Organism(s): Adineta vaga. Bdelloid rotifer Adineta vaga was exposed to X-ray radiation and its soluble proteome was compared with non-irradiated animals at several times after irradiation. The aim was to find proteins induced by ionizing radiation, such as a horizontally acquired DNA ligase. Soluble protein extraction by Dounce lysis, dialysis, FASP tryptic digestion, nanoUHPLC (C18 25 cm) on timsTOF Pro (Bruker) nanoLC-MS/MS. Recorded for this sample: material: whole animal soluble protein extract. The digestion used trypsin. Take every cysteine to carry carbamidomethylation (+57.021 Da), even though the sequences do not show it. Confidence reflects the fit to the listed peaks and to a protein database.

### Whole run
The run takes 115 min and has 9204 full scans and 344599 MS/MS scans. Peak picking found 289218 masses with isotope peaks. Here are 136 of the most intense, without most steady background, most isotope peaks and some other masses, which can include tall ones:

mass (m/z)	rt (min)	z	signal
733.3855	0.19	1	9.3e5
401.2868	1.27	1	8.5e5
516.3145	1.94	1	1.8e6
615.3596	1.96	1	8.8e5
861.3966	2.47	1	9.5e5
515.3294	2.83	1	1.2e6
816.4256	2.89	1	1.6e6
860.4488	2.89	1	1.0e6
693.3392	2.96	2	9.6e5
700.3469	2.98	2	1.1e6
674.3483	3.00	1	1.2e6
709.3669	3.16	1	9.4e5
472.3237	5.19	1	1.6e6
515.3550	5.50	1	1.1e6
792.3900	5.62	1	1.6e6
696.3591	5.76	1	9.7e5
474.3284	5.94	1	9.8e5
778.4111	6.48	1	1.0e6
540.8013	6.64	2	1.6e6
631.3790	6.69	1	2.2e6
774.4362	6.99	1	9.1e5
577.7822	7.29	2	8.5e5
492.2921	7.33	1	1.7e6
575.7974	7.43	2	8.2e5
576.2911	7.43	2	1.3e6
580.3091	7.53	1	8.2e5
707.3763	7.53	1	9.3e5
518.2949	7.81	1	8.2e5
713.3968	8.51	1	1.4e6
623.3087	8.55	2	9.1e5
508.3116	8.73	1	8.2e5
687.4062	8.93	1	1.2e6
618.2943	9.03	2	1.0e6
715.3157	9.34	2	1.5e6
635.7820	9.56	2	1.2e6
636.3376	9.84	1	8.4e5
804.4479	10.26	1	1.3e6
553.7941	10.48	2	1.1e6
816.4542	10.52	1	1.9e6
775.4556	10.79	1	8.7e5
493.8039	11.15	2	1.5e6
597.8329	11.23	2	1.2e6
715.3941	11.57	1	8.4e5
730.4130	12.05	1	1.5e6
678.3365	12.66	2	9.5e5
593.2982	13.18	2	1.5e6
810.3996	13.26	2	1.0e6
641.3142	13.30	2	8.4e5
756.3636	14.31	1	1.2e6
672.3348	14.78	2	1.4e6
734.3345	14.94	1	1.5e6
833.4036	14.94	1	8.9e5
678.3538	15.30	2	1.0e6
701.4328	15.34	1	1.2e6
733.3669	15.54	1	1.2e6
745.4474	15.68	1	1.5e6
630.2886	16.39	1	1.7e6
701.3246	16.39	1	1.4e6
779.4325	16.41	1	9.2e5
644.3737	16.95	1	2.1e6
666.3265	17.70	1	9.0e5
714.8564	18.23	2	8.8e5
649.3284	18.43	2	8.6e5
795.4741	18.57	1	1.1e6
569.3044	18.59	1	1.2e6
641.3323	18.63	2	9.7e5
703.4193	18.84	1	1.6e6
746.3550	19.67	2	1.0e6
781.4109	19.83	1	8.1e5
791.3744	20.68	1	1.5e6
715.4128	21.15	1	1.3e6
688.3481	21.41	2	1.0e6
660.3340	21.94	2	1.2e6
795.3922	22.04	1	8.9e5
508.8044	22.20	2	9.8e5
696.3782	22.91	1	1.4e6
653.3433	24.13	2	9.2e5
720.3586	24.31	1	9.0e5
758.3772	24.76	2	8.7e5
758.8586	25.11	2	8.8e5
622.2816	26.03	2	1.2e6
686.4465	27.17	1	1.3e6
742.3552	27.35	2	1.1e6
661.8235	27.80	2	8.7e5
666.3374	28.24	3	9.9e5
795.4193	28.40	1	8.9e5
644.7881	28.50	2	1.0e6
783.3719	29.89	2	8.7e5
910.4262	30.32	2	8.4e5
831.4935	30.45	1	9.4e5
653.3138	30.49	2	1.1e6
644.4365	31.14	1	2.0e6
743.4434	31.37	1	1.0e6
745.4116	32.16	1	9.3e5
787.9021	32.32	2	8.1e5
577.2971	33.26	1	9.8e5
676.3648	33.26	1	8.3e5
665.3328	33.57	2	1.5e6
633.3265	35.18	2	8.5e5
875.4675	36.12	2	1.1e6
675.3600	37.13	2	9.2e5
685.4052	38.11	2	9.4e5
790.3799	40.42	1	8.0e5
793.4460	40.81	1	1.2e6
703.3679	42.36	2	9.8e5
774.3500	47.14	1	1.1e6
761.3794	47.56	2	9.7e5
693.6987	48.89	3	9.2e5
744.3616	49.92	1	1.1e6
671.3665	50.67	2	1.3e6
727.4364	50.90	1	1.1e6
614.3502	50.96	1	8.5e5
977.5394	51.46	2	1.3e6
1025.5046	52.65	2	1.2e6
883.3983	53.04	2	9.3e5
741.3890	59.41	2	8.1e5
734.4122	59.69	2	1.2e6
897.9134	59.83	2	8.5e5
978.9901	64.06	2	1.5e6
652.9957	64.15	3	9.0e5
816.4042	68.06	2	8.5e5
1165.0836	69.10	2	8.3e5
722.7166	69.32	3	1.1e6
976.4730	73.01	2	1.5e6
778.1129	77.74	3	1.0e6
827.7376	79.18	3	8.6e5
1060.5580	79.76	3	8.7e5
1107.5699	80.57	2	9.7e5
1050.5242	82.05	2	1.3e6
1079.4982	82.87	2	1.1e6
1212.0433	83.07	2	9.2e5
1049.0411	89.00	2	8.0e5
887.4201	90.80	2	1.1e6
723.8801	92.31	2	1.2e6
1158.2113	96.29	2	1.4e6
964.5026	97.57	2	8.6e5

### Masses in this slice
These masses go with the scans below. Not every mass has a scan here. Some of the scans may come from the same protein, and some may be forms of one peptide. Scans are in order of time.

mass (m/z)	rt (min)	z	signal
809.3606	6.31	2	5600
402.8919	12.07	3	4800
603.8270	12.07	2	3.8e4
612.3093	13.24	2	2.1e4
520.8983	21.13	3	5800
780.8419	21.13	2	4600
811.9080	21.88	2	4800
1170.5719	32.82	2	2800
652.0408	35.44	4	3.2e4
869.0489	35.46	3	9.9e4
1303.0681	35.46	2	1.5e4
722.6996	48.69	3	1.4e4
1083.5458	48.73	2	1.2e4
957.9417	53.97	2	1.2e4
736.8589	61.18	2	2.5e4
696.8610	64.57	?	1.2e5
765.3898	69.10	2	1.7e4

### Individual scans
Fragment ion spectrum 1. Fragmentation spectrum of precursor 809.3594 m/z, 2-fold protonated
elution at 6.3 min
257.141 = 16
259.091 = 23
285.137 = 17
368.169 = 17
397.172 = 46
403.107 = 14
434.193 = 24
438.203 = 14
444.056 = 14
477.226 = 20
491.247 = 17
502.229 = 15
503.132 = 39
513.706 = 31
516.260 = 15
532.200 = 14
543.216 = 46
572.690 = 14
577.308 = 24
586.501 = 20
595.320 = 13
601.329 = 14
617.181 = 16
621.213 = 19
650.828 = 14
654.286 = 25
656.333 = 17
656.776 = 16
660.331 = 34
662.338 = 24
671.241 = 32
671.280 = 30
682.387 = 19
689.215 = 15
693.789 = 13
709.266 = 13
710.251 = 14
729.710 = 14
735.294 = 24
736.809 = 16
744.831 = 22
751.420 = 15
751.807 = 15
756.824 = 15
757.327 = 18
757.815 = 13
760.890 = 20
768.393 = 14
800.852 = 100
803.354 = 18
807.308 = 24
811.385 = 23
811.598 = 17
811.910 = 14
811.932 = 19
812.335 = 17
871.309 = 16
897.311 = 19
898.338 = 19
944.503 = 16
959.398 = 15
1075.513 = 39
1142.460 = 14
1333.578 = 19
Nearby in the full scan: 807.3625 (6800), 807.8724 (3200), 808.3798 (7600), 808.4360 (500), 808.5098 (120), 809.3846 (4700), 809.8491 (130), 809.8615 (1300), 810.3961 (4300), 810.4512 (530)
Labelled peaks: 660.331 = y(5) | 1075.513 = y(9) | 1333.578 = y(11) | 285.137 = b(2) | 543.216 = b(4) | 671.280 = b(5) | 812.335 = b(7)-NH3 | 257.141 = a(2) | 800.852 = p-NH3^2+
Top candidate: HFEEQSAEQQQEK (0.90)
Source protein: Uncharacterized protein (EDS130_LOCUS914, A0A813N2K6, Adineta ricciae)

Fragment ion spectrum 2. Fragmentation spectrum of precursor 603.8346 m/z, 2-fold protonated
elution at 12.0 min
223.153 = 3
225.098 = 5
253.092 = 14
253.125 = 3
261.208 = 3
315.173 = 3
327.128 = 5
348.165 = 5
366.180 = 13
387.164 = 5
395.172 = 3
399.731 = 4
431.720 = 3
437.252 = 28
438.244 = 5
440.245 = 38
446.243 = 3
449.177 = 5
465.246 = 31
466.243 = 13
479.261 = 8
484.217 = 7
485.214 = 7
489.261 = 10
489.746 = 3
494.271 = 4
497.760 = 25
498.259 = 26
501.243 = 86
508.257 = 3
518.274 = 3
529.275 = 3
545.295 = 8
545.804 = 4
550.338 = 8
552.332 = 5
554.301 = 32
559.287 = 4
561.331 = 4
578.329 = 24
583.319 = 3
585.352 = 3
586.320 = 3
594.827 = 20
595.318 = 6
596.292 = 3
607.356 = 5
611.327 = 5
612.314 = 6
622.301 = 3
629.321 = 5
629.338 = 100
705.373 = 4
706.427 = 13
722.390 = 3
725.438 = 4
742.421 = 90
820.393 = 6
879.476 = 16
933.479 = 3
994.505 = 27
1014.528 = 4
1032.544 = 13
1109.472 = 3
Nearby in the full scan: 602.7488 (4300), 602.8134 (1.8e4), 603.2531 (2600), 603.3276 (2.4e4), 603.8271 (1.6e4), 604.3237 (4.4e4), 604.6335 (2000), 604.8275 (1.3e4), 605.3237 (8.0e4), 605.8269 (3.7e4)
Labelled peaks: 501.243 = y(4) | 629.338 = y(5) | 315.173 = y(5)^2+ | 742.421 = y(6) | 879.476 = y(7) | 440.245 = y(7)^2+ | 994.505 = y(8) | 497.760 = y(8)^2+ | 554.301 = y(9)^2+ | 465.246 = b(4) | 578.329 = b(5) | 706.427 = b(6) | 1032.544 = b(9) | 387.164 = y(3)-NH3 | 484.217 = y(4)-NH3 | 611.327 = y(5)-H2O | 612.314 = y(5)-NH3 | 545.295 = y(9)-H2O^2+ | 1014.528 = b(9)-H2O | 508.257 = b(9)-NH3^2+ | 437.252 = a(4) | 550.338 = a(5) | 594.827 = p-H2O^2+ | 595.318 = p-NH3^2+ | 225.098 = int DH-CO | 253.092 = int DH | 327.128 = int PND | 366.180 = int IDH | 479.261 = int IDHL | 494.271 = int DHLK | 498.259 = y(8)^2+ M+1
Top candidate: VIDHLKPNDR (0.99)
Source protein: Uncharacterized protein (EDS130_LOCUS13737, A0A814F564, Adineta ricciae)

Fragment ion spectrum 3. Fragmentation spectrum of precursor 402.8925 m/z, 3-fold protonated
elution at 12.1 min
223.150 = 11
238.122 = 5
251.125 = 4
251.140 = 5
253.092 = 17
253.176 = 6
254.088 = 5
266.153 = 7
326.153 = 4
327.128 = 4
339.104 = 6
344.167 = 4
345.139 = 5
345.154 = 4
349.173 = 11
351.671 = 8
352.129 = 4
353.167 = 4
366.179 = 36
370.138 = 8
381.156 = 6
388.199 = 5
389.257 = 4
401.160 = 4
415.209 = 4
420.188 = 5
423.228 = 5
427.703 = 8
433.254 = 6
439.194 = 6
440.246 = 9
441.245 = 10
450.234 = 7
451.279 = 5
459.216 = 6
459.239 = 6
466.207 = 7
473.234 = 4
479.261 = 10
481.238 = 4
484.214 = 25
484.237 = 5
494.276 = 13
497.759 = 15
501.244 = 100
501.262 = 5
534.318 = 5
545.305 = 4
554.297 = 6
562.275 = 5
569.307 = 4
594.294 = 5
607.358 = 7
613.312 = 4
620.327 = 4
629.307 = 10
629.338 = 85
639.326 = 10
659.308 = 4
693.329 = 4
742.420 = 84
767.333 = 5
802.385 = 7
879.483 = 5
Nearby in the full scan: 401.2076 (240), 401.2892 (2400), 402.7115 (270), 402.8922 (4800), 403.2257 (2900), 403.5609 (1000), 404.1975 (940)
Same neutral mass as scan 2, in a different charge state and at about the same time. The peaks in common include that scan's y(4), y(5), y(6), y(7), y(7)^2+, y(8)^2+ and y(9)^2+.
Labelled peaks: 501.244 = y(4) | 251.125 = y(4)^2+ | 629.338 = y(5) | 742.420 = y(6) | 879.483 = y(7) | 440.246 = y(7)^2+ | 497.759 = y(8)^2+ | 554.297 = y(9)^2+ | 484.214 = y(4)-NH3 | 253.092 = int DH | 327.128 = int PND | 366.179 = int IDH | 479.261 = int IDHL | 494.276 = int DHLK
Top candidate: VIDHLKPNDR (0.99)
Source protein: Uncharacterized protein (EDS130_LOCUS13737, A0A814F564, Adineta ricciae)

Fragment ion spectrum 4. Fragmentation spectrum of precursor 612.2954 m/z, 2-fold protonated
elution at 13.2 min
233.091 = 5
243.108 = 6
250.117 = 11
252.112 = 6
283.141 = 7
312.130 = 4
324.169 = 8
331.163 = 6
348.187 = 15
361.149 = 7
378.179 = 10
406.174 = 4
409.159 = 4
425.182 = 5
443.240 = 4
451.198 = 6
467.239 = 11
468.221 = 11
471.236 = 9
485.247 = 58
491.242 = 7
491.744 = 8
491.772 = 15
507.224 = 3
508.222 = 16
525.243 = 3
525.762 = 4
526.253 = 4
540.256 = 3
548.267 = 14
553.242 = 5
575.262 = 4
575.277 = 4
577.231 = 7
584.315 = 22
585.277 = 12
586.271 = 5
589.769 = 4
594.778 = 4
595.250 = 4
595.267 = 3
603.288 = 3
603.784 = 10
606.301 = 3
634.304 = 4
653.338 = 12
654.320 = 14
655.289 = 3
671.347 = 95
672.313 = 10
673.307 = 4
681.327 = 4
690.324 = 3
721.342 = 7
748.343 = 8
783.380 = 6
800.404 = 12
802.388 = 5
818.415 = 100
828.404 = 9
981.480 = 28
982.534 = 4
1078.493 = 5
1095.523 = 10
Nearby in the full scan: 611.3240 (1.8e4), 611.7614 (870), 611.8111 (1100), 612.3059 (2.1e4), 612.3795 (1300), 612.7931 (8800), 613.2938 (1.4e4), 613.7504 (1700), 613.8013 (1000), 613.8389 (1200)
Labelled peaks: 348.187 = y(3) | 485.247 = y(4) | 584.315 = y(5) | 671.347 = y(6) | 818.415 = y(7) | 981.480 = y(8) | 491.242 = y(8)^2+ | 1095.523 = y(9) | 548.267 = y(9)^2+ | 243.108 = b(3) | 406.174 = b(4) | 553.242 = b(5) | 331.163 = y(3)-NH3 | 467.239 = y(4)-H2O | 468.221 = y(4)-NH3 | 653.338 = y(6)-H2O | 654.320 = y(6)-NH3 | 800.404 = y(7)-H2O | 1078.493 = y(9)-NH3 | 378.179 = a(4) | 525.243 = a(5) | 603.288 = p-H2O^2+ | 603.784 = p-NH3^2+ | 324.169 = int SVH | 425.182 = int NYF | 471.236 = int FSVH | 491.744 = y(8)^2+ M+1
Top candidate: GANYFSVHNSK (0.99)
Source protein: Uncharacterized protein (EDS130_LOCUS13737, A0A814F564, Adineta ricciae)

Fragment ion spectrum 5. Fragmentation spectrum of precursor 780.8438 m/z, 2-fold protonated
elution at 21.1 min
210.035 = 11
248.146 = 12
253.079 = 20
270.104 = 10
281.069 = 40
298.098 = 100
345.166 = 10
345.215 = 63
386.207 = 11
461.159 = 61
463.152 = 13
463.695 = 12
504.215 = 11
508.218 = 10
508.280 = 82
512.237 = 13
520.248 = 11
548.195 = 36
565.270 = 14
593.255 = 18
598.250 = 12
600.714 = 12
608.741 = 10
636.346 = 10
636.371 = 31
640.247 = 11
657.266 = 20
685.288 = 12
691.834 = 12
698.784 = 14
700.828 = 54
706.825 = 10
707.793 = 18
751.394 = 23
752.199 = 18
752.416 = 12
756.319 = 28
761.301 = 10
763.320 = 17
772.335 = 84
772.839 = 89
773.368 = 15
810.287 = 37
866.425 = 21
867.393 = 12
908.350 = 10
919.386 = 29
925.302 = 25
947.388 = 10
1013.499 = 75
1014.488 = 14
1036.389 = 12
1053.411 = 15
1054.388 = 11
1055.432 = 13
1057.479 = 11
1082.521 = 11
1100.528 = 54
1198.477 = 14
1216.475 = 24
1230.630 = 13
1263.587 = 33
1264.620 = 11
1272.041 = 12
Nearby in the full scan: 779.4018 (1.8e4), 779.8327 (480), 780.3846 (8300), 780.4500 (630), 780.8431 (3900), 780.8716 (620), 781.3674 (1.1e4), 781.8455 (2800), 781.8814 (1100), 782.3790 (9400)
Labelled peaks: 345.215 = y(3) | 508.280 = y(4) | 636.371 = y(5) | 751.394 = y(6) | 866.425 = y(7) | 1013.499 = y(8) | 1100.528 = y(9) | 1263.587 = y(10) | 700.828 = y(11)^2+ | 298.098 = b(2) | 461.159 = b(3) | 548.195 = b(4) | 810.287 = b(6) | 1053.411 = b(8) | 1216.475 = b(9) | 608.741 = b(9)^2+ | 657.266 = b(10)^2+ | 707.793 = b(11)^2+ | 1082.521 = y(9)-H2O | 1036.389 = b(8)-NH3 | 1198.477 = b(9)-H2O | 698.784 = b(11)-H2O^2+ | 270.104 = a(2) | 772.335 = p-NH3^2+ | 772.839 = p-NH3^2+ M+1
Top candidate: CHYSFDDKYPTK (0.99)
Source protein: Uncharacterized protein (XAT740_LOCUS57860, A0A816FVW7, Adineta ricciae)

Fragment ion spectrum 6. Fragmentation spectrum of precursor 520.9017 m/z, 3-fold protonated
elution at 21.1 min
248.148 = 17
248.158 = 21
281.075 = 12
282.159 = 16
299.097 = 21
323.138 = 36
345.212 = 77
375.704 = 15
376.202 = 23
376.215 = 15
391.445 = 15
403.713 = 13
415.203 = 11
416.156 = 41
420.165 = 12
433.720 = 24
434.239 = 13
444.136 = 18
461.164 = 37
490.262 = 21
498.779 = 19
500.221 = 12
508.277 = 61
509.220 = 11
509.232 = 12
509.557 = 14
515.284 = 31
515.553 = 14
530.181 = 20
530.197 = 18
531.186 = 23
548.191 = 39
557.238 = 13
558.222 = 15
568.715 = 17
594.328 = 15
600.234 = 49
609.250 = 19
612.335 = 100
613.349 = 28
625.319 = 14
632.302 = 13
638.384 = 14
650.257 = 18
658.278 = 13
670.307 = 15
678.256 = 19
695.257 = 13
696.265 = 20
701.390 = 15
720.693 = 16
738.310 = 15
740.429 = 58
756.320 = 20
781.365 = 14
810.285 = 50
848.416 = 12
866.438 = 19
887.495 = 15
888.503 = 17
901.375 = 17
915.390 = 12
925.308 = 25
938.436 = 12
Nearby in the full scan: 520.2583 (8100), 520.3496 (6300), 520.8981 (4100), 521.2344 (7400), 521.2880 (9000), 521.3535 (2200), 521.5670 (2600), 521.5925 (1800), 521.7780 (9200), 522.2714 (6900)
Same neutral mass as scan 5, at another charge and at about the same time. The peaks in common include that scan's b(3), b(4), b(6), y(3), y(4) and y(7).
Labelled peaks: 248.158 = y(2) | 345.212 = y(3) | 508.277 = y(4) | 376.202 = y(6)^2+ | 866.438 = y(7) | 433.720 = y(7)^2+ | 632.302 = y(10)^2+ | 461.164 = b(3) | 548.191 = b(4) | 695.257 = b(5) | 810.285 = b(6) | 925.308 = b(7) | 490.262 = y(4)-H2O | 848.416 = y(7)-H2O | 530.181 = b(4)-H2O | 600.234 = b(9)-NH3^2+
Top candidate: CHYSFDDKYPTK (0.99)
Source protein: Uncharacterized protein (XAT740_LOCUS57860, A0A816FVW7, Adineta ricciae)

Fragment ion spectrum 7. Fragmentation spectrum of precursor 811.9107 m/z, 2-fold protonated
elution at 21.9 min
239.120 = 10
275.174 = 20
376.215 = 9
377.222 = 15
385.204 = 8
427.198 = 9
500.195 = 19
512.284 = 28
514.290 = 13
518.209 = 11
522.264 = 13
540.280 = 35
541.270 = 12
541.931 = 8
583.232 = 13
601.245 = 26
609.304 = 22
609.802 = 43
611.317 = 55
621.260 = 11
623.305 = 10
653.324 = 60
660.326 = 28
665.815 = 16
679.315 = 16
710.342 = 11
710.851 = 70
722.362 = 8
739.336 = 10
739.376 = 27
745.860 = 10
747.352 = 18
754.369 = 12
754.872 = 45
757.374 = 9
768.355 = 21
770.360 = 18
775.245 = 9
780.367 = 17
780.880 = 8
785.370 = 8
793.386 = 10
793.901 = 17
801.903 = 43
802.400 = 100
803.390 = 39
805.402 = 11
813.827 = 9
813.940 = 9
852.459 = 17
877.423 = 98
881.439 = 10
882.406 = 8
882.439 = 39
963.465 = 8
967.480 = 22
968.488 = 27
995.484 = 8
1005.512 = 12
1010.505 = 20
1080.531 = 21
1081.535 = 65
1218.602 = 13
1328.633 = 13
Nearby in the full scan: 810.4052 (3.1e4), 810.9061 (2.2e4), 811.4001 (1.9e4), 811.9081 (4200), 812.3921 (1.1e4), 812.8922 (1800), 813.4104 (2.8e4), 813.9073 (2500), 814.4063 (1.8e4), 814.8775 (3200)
Labelled peaks: 275.174 = y(2) | 376.215 = y(3) | 882.406 = y(7) | 1010.505 = y(8) | 1081.535 = y(9) | 541.270 = y(9)^2+ | 1218.602 = y(10) | 609.802 = y(10)^2+ | 660.326 = y(11)^2+ | 710.851 = y(12)^2+ | 754.369 = y(13)^2+ | 540.280 = b(5) | 611.317 = b(6) | 739.376 = b(7) | 852.459 = b(8) | 967.480 = b(9) | 623.305 = b(11)^2+ | 745.860 = y(13)-NH3^2+ | 385.204 = b(4)-H2O | 522.264 = b(5)-H2O | 722.362 = b(7)-NH3 | 1328.633 = b(12)-H2O | 512.284 = a(5) | 801.903 = p-H2O^2+ | 802.400 = p-NH3^2+ | 427.198 = int STTH | 754.872 = y(13)^2+ M+1 | 968.488 = b(9) M+1
Top candidate: LSTTHAQLDDYTQK via the M+2 peak (0.90)
Source protein: Uncharacterized protein (EDS130_LOCUS27385, A0A814DW23, Adineta ricciae)

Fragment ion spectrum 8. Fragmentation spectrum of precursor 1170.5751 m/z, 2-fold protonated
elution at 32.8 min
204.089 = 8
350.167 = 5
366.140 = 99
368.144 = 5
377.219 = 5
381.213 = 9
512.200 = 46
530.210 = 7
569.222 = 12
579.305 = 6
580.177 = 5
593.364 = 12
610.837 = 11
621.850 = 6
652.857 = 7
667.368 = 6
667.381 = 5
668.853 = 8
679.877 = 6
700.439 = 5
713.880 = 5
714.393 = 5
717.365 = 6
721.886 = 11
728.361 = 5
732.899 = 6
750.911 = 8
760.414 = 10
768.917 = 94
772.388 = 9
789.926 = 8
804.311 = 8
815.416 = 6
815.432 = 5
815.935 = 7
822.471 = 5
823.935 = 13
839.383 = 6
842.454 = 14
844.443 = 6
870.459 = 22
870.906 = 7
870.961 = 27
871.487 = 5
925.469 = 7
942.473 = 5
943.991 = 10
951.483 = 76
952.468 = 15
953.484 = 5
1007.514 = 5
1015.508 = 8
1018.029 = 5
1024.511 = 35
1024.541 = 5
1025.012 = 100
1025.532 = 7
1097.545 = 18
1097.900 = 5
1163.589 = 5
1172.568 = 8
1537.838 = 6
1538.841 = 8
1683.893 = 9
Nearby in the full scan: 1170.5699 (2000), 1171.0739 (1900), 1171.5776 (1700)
Labelled peaks: none made
Top candidate: no peptide assigned

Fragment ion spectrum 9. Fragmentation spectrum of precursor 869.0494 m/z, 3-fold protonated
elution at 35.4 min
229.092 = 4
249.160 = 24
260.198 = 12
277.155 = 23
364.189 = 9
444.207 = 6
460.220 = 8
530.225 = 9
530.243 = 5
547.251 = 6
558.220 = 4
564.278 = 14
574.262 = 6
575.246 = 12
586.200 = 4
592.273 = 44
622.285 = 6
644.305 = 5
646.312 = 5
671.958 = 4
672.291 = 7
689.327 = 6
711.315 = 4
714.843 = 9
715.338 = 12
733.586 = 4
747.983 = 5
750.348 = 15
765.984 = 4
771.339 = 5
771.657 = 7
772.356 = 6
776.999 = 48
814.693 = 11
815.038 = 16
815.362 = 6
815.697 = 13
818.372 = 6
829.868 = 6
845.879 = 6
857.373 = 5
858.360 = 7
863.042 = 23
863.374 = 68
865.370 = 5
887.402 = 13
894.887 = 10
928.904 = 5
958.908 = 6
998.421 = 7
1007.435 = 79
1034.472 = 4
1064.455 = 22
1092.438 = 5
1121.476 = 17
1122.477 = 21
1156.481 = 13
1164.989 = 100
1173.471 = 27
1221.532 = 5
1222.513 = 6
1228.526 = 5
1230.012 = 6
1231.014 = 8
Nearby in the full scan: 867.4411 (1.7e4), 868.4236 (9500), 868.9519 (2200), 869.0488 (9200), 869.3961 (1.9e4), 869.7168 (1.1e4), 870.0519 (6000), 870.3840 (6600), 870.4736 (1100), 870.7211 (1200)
Labelled peaks: 260.198 = y(2) | 622.285 = y(5) | 750.348 = y(6) | 887.402 = y(7) | 444.207 = y(7)^2+ | 1034.472 = y(8) | 646.312 = y(11)^2+ | 714.843 = y(12)^2+ | 772.356 = y(13)^2+ | 829.868 = y(14)^2+ | 958.908 = y(16)^2+ | 1007.435 = y(17)^2+ | 1064.455 = y(18)^2+ | 1121.476 = y(19)^2+ | 747.983 = y(19)^3+ | 1164.989 = y(20)^2+ | 776.999 = y(20)^3+ | 1221.532 = y(21)^2+ | 814.693 = y(21)^3+ | 277.155 = b(2) | 364.189 = b(3) | 592.273 = b(5) | 689.327 = b(6) | 818.372 = b(7) | 1173.471 = b(20)^2+ | 1230.012 = b(21)^2+ | 998.421 = y(17)-H2O^2+ | 1156.481 = y(20)-NH3^2+ | 460.220 = b(4)-H2O | 574.262 = b(5)-H2O | 575.246 = b(5)-NH3 | 672.291 = b(6)-NH3 | 249.160 = a(2) | 564.278 = a(5) | 863.042 = p-H2O^3+ | 863.374 = p-NH3^3+ | 229.092 = int NN | 586.200 = int PEEDD | 715.338 = y(12)^2+ M+1
Top candidate: YLSNNPEEDDHGTVFHQCSDIK (0.99)
Source protein: Uncharacterized protein (IZO911_LOCUS2953, A0A818MLZ5, Adineta steineri)

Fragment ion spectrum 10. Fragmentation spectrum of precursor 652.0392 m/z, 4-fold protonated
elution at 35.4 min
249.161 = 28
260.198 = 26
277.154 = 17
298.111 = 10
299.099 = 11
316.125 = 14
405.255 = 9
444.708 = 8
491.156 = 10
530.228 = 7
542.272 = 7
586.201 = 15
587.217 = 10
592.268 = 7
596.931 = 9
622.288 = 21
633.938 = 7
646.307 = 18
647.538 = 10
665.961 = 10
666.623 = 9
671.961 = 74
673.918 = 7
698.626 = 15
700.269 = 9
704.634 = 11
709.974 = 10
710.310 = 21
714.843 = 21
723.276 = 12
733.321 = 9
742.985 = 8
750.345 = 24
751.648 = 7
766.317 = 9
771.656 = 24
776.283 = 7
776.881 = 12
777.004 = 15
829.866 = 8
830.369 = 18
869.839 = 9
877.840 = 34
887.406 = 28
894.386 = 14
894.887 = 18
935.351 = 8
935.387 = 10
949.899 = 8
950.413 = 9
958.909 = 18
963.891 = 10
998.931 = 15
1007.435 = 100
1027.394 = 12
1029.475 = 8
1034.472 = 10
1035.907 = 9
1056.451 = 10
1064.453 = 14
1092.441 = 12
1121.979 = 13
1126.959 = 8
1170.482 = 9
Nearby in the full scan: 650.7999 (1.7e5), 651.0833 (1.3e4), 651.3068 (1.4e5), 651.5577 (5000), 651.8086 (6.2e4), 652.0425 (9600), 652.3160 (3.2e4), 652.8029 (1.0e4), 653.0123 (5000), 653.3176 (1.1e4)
The same neutral mass as scan 9, in a different charge state and at about the same time. Recurring here: that scan's y(8), y(11)^2+, y(12)^2+, y(14)^2+, y(16)^2+, y(17)^2+, y(18)^2+ and y(20)^3+.
Labelled peaks: 260.198 = y(2) | 622.288 = y(5) | 750.345 = y(6) | 887.406 = y(7) | 1034.472 = y(8) | 646.307 = y(11)^2+ | 714.843 = y(12)^2+ | 829.866 = y(14)^2+ | 894.386 = y(15)^2+ | 958.909 = y(16)^2+ | 1007.435 = y(17)^2+ | 671.961 = y(17)^3+ | 1064.453 = y(18)^2+ | 709.974 = y(18)^3+ | 777.004 = y(20)^3+ | 277.154 = b(2) | 592.268 = b(5) | 733.321 = y(6)-NH3 | 949.899 = y(16)-H2O^2+ | 998.931 = y(17)-NH3^2+ | 249.161 = a(2) | 647.538 = p-H2O^4+ | 316.125 = int SNN | 491.156 = int QCSD | 586.201 = int PEEDD | 710.310 = y(18)^3+ M+1 | 894.887 = y(15)^2+ M+1
Top candidate: YLSNNPEEDDHGTVFHQCSDIK (0.99)
Source protein: Uncharacterized protein (IZO911_LOCUS2953, A0A818MLZ5, Adineta steineri)

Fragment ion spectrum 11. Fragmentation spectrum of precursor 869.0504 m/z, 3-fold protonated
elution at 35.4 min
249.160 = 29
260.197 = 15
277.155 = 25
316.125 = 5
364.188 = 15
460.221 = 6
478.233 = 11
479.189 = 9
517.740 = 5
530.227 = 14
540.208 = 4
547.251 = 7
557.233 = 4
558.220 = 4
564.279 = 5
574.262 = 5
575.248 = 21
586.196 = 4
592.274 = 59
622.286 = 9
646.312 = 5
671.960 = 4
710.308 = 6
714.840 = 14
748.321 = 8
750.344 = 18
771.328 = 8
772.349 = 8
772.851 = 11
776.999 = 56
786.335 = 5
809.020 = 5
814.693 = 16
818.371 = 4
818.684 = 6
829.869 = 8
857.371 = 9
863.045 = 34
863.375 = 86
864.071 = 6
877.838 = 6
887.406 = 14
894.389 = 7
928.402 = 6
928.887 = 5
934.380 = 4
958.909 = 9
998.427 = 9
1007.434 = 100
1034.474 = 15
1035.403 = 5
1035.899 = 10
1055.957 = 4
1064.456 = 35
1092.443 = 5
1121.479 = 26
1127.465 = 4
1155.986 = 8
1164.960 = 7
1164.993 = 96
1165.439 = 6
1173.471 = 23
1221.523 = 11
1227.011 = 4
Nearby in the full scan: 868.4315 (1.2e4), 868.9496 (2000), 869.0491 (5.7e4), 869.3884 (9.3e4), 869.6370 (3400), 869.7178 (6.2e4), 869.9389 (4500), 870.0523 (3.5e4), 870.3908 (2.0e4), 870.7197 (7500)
The same neutral mass as scan 10, at another charge and at about the same time. Shared peaks include scan 10's y(11)^2+, y(12)^2+, y(14)^2+, y(15)^2+, y(16)^2+, y(17)^2+, y(18)^2+ and y(20)^3+.
Labelled peaks: 260.197 = y(2) | 622.286 = y(5) | 750.344 = y(6) | 887.406 = y(7) | 1034.474 = y(8) | 517.740 = y(8)^2+ | 646.312 = y(11)^2+ | 714.840 = y(12)^2+ | 772.349 = y(13)^2+ | 829.869 = y(14)^2+ | 894.389 = y(15)^2+ | 958.909 = y(16)^2+ | 1007.434 = y(17)^2+ | 1064.456 = y(18)^2+ | 1121.479 = y(19)^2+ | 1164.993 = y(20)^2+ | 776.999 = y(20)^3+ | 1221.523 = y(21)^2+ | 814.693 = y(21)^3+ | 277.155 = b(2) | 364.188 = b(3) | 478.233 = b(4) | 592.274 = b(5) | 818.371 = b(7) | 786.335 = b(14)^2+ | 928.402 = b(16)^2+ | 1173.471 = b(20)^2+ | 998.427 = y(17)-H2O^2+ | 1055.957 = y(18)-NH3^2+ | 1155.986 = y(20)-H2O^2+ | 460.221 = b(4)-H2O | 574.262 = b(5)-H2O | 575.248 = b(5)-NH3 | 1164.960 = b(20)-NH3^2+ | 249.160 = a(2) | 564.279 = a(5) | 863.045 = p-H2O^3+ | 863.375 = p-NH3^3+ | 316.125 = int SNN | 586.196 = int PEEDD | 772.851 = y(13)^2+ M+1
Top candidate: YLSNNPEEDDHGTVFHQCSDIK (0.99)
Source protein: Uncharacterized protein (IZO911_LOCUS2953, A0A818MLZ5, Adineta steineri)

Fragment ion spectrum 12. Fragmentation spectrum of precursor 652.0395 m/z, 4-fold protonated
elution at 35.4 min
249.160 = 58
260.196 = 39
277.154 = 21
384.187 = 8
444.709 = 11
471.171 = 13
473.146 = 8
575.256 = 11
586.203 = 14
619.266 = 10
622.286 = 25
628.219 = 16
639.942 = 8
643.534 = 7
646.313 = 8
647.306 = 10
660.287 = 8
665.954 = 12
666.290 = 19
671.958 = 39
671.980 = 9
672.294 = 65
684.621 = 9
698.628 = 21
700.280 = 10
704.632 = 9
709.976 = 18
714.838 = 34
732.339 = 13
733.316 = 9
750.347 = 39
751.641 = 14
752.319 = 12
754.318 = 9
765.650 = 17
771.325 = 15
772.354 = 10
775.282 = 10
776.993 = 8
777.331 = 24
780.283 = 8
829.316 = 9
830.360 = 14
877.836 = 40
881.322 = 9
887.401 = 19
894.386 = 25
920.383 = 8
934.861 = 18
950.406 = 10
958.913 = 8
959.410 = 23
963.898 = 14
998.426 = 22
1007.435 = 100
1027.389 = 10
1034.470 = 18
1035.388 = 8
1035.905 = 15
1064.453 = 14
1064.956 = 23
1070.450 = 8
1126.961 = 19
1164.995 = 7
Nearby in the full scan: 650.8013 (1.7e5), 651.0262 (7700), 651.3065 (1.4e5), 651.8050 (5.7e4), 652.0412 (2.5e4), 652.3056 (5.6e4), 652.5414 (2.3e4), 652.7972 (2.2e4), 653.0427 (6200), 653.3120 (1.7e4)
Same neutral mass as scan 11, in a different charge state and at about the same time. The peaks in common include that scan's y(12)^2+, y(13)^2+, y(15)^2+, y(16)^2+, y(17)^2+, y(18)^2+, y(20)^2+ and y(20)^3+.
Labelled peaks: 260.196 = y(2) | 622.286 = y(5) | 750.347 = y(6) | 887.401 = y(7) | 1034.470 = y(8) | 646.313 = y(11)^2+ | 714.838 = y(12)^2+ | 772.354 = y(13)^2+ | 894.386 = y(15)^2+ | 958.913 = y(16)^2+ | 1007.435 = y(17)^2+ | 671.958 = y(17)^3+ | 1064.453 = y(18)^2+ | 709.976 = y(18)^3+ | 1164.995 = y(20)^2+ | 776.993 = y(20)^3+ | 277.154 = b(2) | 619.266 = b(16)^3+ | 732.339 = y(6)-H2O | 733.316 = y(6)-NH3 | 950.406 = y(16)-NH3^2+ | 998.426 = y(17)-H2O^2+ | 672.294 = b(6)-NH3 | 777.331 = b(14)-H2O^2+ | 249.160 = a(2) | 471.171 = int PEED | 586.203 = int PEEDD | 1064.956 = y(18)^2+ M+1
Top candidate: YLSNNPEEDDHGTVFHQCSDIK (0.99)
Source protein: Uncharacterized protein (IZO911_LOCUS2953, A0A818MLZ5, Adineta steineri)

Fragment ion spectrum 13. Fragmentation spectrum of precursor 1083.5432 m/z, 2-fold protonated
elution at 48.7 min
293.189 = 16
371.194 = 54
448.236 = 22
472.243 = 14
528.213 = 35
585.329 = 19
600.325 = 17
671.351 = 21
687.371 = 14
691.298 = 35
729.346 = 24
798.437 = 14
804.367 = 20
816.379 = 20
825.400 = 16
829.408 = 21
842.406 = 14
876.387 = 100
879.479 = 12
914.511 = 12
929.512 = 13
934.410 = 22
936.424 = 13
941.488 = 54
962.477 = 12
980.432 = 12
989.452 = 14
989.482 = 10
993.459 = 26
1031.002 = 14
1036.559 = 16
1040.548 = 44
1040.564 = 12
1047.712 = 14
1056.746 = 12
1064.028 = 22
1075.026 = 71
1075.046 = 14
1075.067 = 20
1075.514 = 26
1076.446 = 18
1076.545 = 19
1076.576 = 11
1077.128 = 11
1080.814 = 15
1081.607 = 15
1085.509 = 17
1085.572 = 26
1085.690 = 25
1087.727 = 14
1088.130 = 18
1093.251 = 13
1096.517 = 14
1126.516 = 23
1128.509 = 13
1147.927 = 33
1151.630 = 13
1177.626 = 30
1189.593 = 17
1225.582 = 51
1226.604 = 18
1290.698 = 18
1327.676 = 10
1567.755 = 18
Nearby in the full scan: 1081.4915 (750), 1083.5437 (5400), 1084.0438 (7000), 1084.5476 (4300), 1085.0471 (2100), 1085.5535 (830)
Labelled peaks: 691.298 = y(6) | 876.387 = y(8) | 989.452 = y(9) | 1126.516 = y(10) | 1225.582 = y(11) | 962.477 = y(17)^2+ | 371.194 = b(3) | 585.329 = b(5) | 941.488 = b(8) | 1040.564 = b(9) | 1177.626 = b(10) | 1290.698 = b(11) | 825.400 = b(7)-NH3 | 1075.026 = p-NH3^2+
Top candidate: LEQITEQVVHIGQEDSANR (0.90)
Source protein: Uncharacterized protein (EDS130_LOCUS27385, A0A814DW23, Adineta ricciae)

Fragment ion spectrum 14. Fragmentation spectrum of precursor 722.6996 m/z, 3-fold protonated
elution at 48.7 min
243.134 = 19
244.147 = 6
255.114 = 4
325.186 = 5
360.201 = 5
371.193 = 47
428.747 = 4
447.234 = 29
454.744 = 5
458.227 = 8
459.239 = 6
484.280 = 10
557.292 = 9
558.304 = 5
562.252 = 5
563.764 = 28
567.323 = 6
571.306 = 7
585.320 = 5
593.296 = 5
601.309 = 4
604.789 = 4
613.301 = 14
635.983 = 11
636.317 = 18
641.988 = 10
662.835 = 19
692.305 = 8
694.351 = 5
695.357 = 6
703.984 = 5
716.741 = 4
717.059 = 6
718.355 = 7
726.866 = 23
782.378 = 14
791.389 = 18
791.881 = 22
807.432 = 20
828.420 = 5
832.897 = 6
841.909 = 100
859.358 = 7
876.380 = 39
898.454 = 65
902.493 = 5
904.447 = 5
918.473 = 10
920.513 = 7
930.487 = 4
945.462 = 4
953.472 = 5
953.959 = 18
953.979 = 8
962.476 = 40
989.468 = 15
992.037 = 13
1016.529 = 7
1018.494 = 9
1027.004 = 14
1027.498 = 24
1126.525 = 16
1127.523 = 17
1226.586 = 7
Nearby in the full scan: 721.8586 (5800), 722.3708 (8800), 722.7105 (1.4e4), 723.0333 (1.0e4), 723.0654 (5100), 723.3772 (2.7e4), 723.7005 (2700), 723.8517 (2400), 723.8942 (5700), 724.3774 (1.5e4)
Same neutral mass as scan 13, in a different charge state and at about the same time. Shared peaks include that scan's b(3), b(5), y(8), y(9), y(10) and y(17)^2+.
Labelled peaks: 360.201 = y(3) | 447.234 = y(4) | 562.252 = y(5) | 876.380 = y(8) | 989.468 = y(9) | 1126.525 = y(10) | 563.764 = y(10)^2+ | 613.301 = y(11)^2+ | 662.835 = y(12)^2+ | 726.866 = y(13)^2+ | 791.389 = y(14)^2+ | 841.909 = y(15)^2+ | 898.454 = y(16)^2+ | 962.476 = y(17)^2+ | 641.988 = y(17)^3+ | 1027.004 = y(18)^2+ | 243.134 = b(2) | 371.193 = b(3) | 484.280 = b(4) | 585.320 = b(5) | 859.358 = y(8)-NH3 | 604.789 = y(11)-NH3^2+ | 718.355 = y(13)-NH3^2+ | 782.378 = y(14)-H2O^2+ | 832.897 = y(15)-H2O^2+ | 953.472 = y(17)-H2O^2+ | 953.959 = y(17)-NH3^2+ | 1018.494 = y(18)-NH3^2+ | 567.323 = b(5)-H2O | 458.227 = int TEQV | 953.979 = y(17)-H2O^2+ M+1 | 1027.498 = y(18)^2+ M+1 | 1127.523 = y(10) M+1
Top candidate: LEQITEQVVHIGQEDSANR (0.99)
Source protein: Uncharacterized protein (EDS130_LOCUS27385, A0A814DW23, Adineta ricciae)

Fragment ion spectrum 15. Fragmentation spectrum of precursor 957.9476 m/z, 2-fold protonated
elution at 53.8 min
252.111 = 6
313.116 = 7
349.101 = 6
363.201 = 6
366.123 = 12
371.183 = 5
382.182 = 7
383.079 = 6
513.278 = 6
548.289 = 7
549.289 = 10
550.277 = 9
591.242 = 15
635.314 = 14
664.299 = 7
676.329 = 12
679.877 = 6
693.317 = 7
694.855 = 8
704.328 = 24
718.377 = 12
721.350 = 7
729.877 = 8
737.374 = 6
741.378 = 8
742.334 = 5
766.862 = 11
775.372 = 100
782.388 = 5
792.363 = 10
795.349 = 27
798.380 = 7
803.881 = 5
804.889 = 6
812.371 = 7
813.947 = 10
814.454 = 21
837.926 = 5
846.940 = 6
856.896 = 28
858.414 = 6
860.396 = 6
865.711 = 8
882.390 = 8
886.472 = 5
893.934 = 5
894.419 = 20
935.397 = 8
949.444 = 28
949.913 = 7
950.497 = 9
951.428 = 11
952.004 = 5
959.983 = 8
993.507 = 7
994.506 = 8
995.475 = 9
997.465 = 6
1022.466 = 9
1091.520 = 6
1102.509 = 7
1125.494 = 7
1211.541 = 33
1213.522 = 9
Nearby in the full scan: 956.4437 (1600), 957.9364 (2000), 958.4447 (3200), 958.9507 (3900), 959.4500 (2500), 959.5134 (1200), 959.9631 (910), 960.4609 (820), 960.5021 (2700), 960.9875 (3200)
Labelled peaks: none made
Top candidate: no confident match

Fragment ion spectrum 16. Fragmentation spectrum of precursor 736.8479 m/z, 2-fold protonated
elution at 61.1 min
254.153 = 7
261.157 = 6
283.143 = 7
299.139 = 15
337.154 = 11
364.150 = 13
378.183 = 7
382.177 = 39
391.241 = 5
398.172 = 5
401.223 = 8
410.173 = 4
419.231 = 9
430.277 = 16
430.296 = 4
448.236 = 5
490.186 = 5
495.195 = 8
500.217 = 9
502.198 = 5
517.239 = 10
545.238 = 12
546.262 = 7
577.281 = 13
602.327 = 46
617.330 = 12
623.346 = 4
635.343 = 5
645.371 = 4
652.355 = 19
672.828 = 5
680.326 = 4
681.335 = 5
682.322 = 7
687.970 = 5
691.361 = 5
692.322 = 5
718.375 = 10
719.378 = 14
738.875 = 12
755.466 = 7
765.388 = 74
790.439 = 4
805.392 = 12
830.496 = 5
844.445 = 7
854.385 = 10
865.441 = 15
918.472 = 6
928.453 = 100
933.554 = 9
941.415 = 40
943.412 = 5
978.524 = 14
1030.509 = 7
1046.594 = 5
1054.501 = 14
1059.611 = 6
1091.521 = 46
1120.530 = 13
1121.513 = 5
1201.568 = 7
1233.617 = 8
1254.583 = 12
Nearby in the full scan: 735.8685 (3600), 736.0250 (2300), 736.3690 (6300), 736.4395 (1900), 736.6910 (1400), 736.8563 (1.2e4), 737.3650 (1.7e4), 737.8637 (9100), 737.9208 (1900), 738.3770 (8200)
Labelled peaks: 430.277 = y(4) | 602.327 = y(6) | 765.388 = y(7) | 928.453 = y(8) | 1091.521 = y(9) | 546.262 = y(9)^2+ | 1254.583 = y(10) | 382.177 = b(3) | 545.238 = b(4) | 692.322 = y(11)-H2O^2+
Top candidate: AFYYYYGDLAAR (0.99)
Source protein: Uncharacterized protein (XAT740_LOCUS57860, A0A816FVW7, Adineta ricciae)
Further peaks fit a co-eluting peptide: ASIFLSYNECLR, charge 2, m/z 736.86; its peaks: 419.231 = b(4) | 448.236 = y(3) | 577.281 = y(4) | 854.385 = y(6) | 941.415 = y(7) | 1054.501 = y(8) | 1201.568 = y(9)

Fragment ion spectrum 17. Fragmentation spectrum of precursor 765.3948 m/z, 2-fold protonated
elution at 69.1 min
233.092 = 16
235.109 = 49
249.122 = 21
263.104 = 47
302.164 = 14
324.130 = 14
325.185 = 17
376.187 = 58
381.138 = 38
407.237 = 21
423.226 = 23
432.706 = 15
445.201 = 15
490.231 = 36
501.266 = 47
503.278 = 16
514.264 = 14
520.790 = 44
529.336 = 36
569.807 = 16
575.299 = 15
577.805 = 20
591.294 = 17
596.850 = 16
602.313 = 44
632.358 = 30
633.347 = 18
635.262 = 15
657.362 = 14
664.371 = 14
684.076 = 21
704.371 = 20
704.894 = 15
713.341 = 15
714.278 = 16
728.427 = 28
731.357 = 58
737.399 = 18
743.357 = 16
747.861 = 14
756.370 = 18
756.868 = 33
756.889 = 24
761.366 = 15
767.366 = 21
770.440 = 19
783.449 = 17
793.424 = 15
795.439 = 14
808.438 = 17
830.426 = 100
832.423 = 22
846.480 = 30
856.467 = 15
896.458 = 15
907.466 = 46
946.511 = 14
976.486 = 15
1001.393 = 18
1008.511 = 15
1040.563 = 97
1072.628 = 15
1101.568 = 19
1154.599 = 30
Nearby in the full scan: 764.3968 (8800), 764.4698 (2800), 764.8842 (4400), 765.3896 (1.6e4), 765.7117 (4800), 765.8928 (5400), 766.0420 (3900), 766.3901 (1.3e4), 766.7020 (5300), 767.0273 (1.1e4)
Labelled peaks: 501.266 = y(5) | 602.313 = y(6) | 731.357 = y(7) | 830.426 = y(8) | 1040.563 = y(10) | 520.790 = y(10)^2+ | 1154.599 = y(11) | 577.805 = y(11)^2+ | 263.104 = b(2) | 376.187 = b(3) | 490.231 = b(4) | 713.341 = y(7)-H2O | 235.109 = a(2) | 756.889 = p-NH3^2+ | 325.185 = int LNP
Top candidate: DFLNPIVETPADAK (0.99)
Source protein: Uncharacterized protein (EDS130_LOCUS914, A0A813N2K6, Adineta ricciae)

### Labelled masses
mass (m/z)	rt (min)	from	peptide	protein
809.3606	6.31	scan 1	HFEEQSAEQQQEK	Uncharacterized protein (A0A813N2K6)
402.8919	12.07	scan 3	VIDHLKPNDR	Uncharacterized protein (A0A814F564)
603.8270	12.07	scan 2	VIDHLKPNDR	Uncharacterized protein (A0A814F564)
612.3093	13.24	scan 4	GANYFSVHNSK	Uncharacterized protein (A0A814F564)
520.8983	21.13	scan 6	CHYSFDDKYPTK	Uncharacterized protein (A0A816FVW7)
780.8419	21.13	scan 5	CHYSFDDKYPTK	Uncharacterized protein (A0A816FVW7)
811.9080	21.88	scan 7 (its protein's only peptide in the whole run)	LSTTHAQLDDYTQK via the M+2 peak	Uncharacterized protein (A0A814DW23) (rests on one peptide)
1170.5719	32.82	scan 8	unlabelled	-
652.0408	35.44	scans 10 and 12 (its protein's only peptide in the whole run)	YLSNNPEEDDHGTVFHQCSDIK	Uncharacterized protein (A0A818MLZ5) (rests on one peptide)
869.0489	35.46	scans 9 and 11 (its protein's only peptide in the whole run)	YLSNNPEEDDHGTVFHQCSDIK	Uncharacterized protein (A0A818MLZ5) (rests on one peptide)
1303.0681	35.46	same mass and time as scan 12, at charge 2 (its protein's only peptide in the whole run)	YLSNNPEEDDHGTVFHQCSDIK	Uncharacterized protein (A0A818MLZ5) (rests on one peptide)
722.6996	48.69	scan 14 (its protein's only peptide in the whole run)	LEQITEQVVHIGQEDSANR	Uncharacterized protein (A0A814DW23) (rests on one peptide)
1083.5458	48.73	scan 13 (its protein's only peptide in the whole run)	LEQITEQVVHIGQEDSANR	Uncharacterized protein (A0A814DW23) (rests on one peptide)
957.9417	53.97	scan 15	unlabelled	-
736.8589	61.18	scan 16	AFYYYYGDLAAR	Uncharacterized protein (A0A816FVW7)
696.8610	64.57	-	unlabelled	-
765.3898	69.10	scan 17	DFLNPIVETPADAK	Uncharacterized protein (A0A813N2K6)

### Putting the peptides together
- Scans 1 and 17: 2 peptides of Uncharacterized protein (EDS130_LOCUS914, A0A813N2K6, Adineta ricciae). These scans cover residues 215-227 and 289-302 of its 1805 residues.
- Scans 2, 3 and 4: 2 peptides of Uncharacterized protein (EDS130_LOCUS13737, A0A814F564, Adineta ricciae). These scans cover residues 311-320 and 442-452 of its 675 residues.
- Scans 5, 6 and 16: 2 peptides of Uncharacterized protein (XAT740_LOCUS57860, A0A816FVW7, Adineta ricciae). These scans cover residues 10-21 and 53-64 of its 82 residues.
- Scans 7, 13 and 14: 2 peptides of Uncharacterized protein (EDS130_LOCUS27385, A0A814DW23, Adineta ricciae). These scans cover residues 58-71 and 180-198 of its 235 residues.